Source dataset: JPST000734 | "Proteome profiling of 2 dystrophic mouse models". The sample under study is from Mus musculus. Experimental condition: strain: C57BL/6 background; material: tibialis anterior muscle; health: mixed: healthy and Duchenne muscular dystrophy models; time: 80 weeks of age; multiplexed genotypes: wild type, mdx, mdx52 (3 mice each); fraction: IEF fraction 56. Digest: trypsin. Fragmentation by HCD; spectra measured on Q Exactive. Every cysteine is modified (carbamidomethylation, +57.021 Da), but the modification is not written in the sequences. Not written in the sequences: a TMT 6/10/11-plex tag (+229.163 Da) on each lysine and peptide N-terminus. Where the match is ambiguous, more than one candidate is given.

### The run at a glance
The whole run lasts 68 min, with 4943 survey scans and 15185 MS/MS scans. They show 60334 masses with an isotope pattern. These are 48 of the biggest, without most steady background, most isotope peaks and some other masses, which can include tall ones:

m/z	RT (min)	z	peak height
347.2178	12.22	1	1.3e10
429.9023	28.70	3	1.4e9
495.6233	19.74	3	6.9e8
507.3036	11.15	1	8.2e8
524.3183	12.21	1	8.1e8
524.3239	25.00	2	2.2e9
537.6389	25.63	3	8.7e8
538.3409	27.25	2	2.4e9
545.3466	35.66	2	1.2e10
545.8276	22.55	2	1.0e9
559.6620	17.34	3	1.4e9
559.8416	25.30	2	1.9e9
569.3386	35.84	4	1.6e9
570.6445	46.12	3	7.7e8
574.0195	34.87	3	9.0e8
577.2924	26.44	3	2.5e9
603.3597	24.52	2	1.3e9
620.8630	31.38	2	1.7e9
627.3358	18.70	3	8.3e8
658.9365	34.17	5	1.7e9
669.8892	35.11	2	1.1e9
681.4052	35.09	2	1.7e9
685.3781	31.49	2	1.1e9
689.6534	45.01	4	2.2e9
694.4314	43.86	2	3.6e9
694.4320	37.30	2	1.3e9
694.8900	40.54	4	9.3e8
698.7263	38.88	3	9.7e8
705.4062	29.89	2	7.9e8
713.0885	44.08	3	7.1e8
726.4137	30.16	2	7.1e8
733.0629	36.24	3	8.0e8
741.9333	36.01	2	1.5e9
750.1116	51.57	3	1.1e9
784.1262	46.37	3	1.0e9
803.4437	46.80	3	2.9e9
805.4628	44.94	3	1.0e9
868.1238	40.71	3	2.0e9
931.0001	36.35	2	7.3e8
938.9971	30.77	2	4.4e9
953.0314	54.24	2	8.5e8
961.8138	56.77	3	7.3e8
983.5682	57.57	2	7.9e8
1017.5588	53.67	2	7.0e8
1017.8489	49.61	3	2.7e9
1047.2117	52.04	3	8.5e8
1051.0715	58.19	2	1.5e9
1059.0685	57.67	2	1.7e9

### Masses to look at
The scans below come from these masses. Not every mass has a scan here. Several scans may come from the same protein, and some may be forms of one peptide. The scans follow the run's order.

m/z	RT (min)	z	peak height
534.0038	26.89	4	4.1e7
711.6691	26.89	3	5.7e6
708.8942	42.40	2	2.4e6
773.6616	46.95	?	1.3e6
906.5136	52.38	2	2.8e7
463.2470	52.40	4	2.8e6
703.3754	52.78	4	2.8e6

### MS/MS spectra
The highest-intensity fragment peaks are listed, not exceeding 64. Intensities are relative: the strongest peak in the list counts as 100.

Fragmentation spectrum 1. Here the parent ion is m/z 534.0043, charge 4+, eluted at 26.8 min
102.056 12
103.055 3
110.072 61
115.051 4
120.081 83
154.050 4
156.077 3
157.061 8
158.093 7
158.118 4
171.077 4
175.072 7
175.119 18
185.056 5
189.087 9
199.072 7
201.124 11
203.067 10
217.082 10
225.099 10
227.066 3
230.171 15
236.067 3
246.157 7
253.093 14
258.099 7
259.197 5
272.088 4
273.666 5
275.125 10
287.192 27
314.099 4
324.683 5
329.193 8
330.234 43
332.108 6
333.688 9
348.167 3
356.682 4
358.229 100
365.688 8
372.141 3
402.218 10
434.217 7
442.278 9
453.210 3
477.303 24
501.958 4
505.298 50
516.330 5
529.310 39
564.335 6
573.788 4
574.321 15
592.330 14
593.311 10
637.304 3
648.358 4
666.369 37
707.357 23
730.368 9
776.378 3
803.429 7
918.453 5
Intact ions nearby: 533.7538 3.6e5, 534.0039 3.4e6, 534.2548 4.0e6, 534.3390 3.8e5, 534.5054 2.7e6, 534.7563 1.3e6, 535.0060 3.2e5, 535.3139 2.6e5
Putative peptide: GAFSDSEDIDHHSLM[Oxidation]AR
How sure: very high
Peak assignments:
m/z 102.056: imm(E)
m/z 110.072: imm(H)
m/z 120.081: imm(F)
m/z 158.093: y1-NH3
m/z 175.072: SD-CO internal
m/z 175.119: y1
m/z 185.056: SD-H2O internal
m/z 189.087: SE-CO internal
m/z 199.072: SE-H2O internal
m/z 201.124: SL internal
m/z 203.067: SD internal
m/z 217.082: SE internal
m/z 225.099: HS internal
m/z 230.171: whole tag
m/z 246.157: y2
m/z 253.093: DH internal
m/z 259.197: a1
m/z 275.125: HH internal
m/z 287.192: b1
m/z 314.099: DSE-H2O internal
m/z 329.193: y3-CH4SO
m/z 330.234: a2
m/z 332.108: DSE internal
m/z 333.688: y6-CH4SO^2
m/z 356.682: y6-H2O^2
m/z 358.229: b2
m/z 365.688: y6^2
m/z 402.218: y7-CH4SO^2
m/z 434.217: y7^2
m/z 442.278: y4-CH4SO
m/z 477.303: a3
m/z 505.298: b3
m/z 529.310: y5-CH4SO
m/z 564.335: a4
m/z 574.321: b4-H2O
m/z 592.330: b4
m/z 593.311: y5
m/z 666.369: y6-CH4SO
m/z 707.357: b5
m/z 730.368: y6
m/z 776.378: b6-H2O
m/z 803.429: y7-CH4SO
m/z 918.453: y8-CH4SO

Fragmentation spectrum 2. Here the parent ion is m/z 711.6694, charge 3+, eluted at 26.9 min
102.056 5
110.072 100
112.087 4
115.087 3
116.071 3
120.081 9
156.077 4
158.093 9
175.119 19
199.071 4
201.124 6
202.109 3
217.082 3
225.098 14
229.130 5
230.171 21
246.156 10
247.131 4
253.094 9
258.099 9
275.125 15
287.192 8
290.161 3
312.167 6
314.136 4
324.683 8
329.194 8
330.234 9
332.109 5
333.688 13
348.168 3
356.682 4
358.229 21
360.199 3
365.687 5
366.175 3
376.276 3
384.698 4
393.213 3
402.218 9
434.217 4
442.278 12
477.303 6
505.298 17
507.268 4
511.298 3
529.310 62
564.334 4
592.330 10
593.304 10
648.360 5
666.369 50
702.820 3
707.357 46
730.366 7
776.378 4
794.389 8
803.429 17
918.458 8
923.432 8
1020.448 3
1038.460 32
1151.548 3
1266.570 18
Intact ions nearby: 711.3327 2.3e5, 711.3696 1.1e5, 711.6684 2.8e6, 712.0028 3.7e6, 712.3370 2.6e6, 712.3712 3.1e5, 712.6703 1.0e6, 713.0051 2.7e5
Same neutral mass as scan 1, in a different charge state and at about the same time. The peaks in common include that scan's b4, b5, y1, y2, y5, y6, y6^2 and y7^2.
Putative peptide: GAFSDSEDIDHHSLM[Oxidation]AR
How sure: very high
Peak assignments:
m/z 102.056: imm(E)
m/z 110.072: imm(H)
m/z 112.087: imm(R-NH3)
m/z 120.081: imm(F)
m/z 158.093: y1-NH3
m/z 175.119: y1
m/z 199.071: SE-H2O internal
m/z 201.124: SL internal
m/z 217.082: SE internal
m/z 225.098: HS internal
m/z 229.130: y2-NH3
m/z 230.171: whole tag
m/z 246.156: y2
m/z 247.131: HH-CO internal
m/z 253.094: DH internal
m/z 275.125: HH internal
m/z 287.192: b1
m/z 329.194: y3-CH4SO
m/z 330.234: a2
m/z 332.109: DSE internal
m/z 333.688: y6-CH4SO^2
m/z 356.682: y6-H2O^2
m/z 358.229: b2
m/z 365.687: y6^2
m/z 366.175: IDH internal
m/z 402.218: y7-CH4SO^2
m/z 434.217: y7^2
m/z 442.278: y4-CH4SO
m/z 477.303: a3
m/z 505.298: b3
m/z 529.310: y5-CH4SO
m/z 564.334: a4
m/z 592.330: b4
m/z 593.304: y5
m/z 666.369: y6-CH4SO
m/z 707.357: b5
m/z 730.366: y6
m/z 776.378: b6-H2O
m/z 794.389: b6
m/z 803.429: y7-CH4SO
m/z 918.458: y8-CH4SO
m/z 923.432: b7
m/z 1020.448: b8-H2O
m/z 1038.460: b8
m/z 1151.548: b9
m/z 1266.570: b10

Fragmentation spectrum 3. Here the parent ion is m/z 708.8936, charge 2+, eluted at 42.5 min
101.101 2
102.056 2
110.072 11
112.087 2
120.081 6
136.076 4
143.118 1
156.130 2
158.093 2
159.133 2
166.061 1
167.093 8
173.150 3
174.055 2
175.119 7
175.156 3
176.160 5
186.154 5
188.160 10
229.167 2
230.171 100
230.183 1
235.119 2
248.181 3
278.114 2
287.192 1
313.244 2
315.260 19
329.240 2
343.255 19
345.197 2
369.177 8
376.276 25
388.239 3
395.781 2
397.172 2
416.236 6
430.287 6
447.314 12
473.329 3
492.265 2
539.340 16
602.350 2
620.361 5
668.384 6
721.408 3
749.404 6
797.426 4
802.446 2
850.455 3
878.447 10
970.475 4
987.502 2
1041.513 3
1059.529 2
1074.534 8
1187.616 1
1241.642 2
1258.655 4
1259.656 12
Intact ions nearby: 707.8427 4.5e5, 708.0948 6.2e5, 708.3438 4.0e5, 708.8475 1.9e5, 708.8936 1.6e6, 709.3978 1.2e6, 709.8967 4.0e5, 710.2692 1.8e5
Putative peptide: LYNEEYK
How sure: low
Not ruled out: YLNEEYK - very low
Peak assignments for the first candidate:
m/z 102.056: imm(E)
m/z 136.076: imm(Y)
m/z 230.171: whole tag
m/z 315.260: a1
m/z 343.255: b1
m/z 376.276: y1
m/z 539.340: y2
m/z 602.350: b3-H2O
m/z 620.361: b3
m/z 668.384: y3
m/z 721.408: a4
m/z 749.404: b4
m/z 797.426: y4
m/z 850.455: a5
m/z 878.447: b5
m/z 1041.513: b6
m/z 1074.534: y6

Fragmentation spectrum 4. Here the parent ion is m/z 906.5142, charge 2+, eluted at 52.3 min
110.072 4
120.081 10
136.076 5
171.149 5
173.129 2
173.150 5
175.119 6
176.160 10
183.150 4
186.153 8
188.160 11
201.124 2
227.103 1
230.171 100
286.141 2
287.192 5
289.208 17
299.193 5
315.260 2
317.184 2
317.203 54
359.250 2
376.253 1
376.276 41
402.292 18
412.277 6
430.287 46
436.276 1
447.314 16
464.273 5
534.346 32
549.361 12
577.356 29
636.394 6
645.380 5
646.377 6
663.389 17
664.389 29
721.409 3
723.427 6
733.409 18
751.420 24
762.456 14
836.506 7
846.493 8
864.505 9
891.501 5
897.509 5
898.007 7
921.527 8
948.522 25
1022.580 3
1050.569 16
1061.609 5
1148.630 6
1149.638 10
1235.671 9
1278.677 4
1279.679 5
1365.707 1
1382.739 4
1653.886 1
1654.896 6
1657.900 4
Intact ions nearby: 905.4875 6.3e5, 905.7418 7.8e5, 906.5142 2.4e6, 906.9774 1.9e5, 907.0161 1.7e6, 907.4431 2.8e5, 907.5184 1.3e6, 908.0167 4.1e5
Putative peptide: SLFSSIGEVESAK
How sure: very high
Peak assignments:
m/z 120.081: imm(F)
m/z 173.129: SI-CO internal
m/z 201.124: SI internal
m/z 230.171: whole tag
m/z 286.141: GEV internal
m/z 289.208: a1
m/z 317.203: b1
m/z 359.250: y1-NH3
m/z 376.276: y1
m/z 402.292: a2
m/z 412.277: b2-H2O
m/z 430.287: b2
m/z 447.314: y2
m/z 534.346: y3
m/z 549.361: a3
m/z 577.356: b3
m/z 636.394: a4
m/z 645.380: y4-H2O
m/z 646.377: b4-H2O
m/z 663.389: y4
m/z 664.389: b4
m/z 723.427: a5
m/z 733.409: b5-H2O
m/z 751.420: b5
m/z 762.456: y5
m/z 836.506: a6
m/z 846.493: b6-H2O
m/z 864.505: b6
m/z 891.501: y6
m/z 897.509: prec-H2O^2
m/z 898.007: prec-NH3^2
m/z 921.527: b7
m/z 948.522: y7
m/z 1022.580: a8
m/z 1050.569: b8
m/z 1061.609: y8
m/z 1148.630: y9
m/z 1149.638: b9
m/z 1235.671: y10
m/z 1278.677: b10
m/z 1279.679: b10 M+1
m/z 1365.707: b11
m/z 1382.739: y11

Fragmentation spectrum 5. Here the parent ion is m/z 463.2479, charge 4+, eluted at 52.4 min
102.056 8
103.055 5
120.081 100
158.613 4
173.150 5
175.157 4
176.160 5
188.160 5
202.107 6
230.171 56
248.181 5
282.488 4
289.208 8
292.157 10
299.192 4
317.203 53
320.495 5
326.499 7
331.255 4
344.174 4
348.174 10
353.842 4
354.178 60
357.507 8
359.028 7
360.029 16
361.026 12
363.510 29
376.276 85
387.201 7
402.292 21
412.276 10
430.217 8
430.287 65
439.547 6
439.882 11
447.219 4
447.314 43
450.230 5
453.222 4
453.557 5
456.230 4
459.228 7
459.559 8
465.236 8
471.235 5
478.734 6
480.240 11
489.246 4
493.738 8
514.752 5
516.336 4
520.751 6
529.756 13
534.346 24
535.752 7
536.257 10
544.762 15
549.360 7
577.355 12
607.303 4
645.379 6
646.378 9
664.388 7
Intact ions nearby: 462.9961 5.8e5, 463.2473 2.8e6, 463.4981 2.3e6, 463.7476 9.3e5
Relative to scan 4, the neutral mass is about 37.95 Da heavier. Recurring here: scan 4's b1, b2, b3, b4, y1, y2 and y3.
Putative peptide: SLFSSIGEVESAK, carrying a potassium ion in place of a proton (+37.956 Da) at an undetermined site
How sure: high
Peak assignments:
m/z 102.056: imm(E)
m/z 120.081: imm(F)
m/z 230.171: whole tag
m/z 289.208: a1
m/z 317.203: b1
m/z 376.276: y1
m/z 402.292: a2
m/z 412.276: b2-H2O
m/z 430.287: b2
m/z 447.314: y2
m/z 456.230: y6-H2O^2
m/z 465.236: y6^2
m/z 493.738: y7^2
m/z 516.336: y3-H2O
m/z 534.346: y3
m/z 549.360: a3
m/z 577.355: b3
m/z 646.378: b4-H2O
m/z 664.388: b4

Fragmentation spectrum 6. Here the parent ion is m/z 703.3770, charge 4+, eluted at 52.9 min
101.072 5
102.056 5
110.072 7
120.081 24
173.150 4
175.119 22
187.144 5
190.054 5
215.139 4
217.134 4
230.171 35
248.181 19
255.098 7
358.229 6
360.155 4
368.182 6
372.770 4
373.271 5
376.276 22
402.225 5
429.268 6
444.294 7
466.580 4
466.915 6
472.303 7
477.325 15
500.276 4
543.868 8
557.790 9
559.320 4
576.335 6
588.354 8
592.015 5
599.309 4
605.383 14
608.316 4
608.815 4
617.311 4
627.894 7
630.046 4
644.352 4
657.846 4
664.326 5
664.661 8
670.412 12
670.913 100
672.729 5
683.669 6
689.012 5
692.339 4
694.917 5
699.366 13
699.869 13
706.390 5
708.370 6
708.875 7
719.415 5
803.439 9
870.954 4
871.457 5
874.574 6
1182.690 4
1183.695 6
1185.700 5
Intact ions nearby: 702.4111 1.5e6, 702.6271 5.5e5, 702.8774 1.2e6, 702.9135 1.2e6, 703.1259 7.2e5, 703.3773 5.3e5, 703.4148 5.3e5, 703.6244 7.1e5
Putative peptide: CHKDDTVTIETVFPFDVAVR as its M+3 isotope
How sure: very high
Peak assignments:
m/z 102.056: imm(E)
m/z 110.072: imm(H)
m/z 120.081: imm(F)
m/z 175.119: y1
m/z 230.171: whole tag
m/z 360.155: PFD internal
m/z 402.225: y7^2
m/z 444.294: y4
m/z 500.276: b4^2
m/z 557.790: b5^2
m/z 559.320: y5
m/z 599.309: b6-H2O^2
m/z 608.316: b6^2
m/z 608.815: b6^2 M+1
m/z 657.846: b7^2
m/z 699.366: b8-H2O^2
m/z 699.869: b8-H2O^2 M+1
m/z 706.390: y6
m/z 708.370: b8^2
m/z 708.875: b8^2 M+1
m/z 803.439: y7
m/z 870.954: b11-H2O^2
m/z 871.457: b11-H2O^2 M+1

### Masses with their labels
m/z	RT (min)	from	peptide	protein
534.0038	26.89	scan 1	GAFSDSEDIDHHSLM[Oxidation]AR	Ttn
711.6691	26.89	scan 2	GAFSDSEDIDHHSLM[Oxidation]AR	Ttn
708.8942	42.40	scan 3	LYNEEYK (only a guess)	-
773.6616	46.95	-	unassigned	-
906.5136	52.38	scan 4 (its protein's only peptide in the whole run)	SLFSSIGEVESAK	Elavl1 (rests on one peptide)
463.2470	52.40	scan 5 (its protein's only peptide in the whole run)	SLFSSIGEVESAK plus a potassium ion in place of a proton (+37.956 Da), site not determined	Elavl1 (rests on one peptide)
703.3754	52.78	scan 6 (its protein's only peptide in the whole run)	CHKDDTVTIETVFPFDVAVR as its M+3 isotope	Trappc11 (rests on one peptide)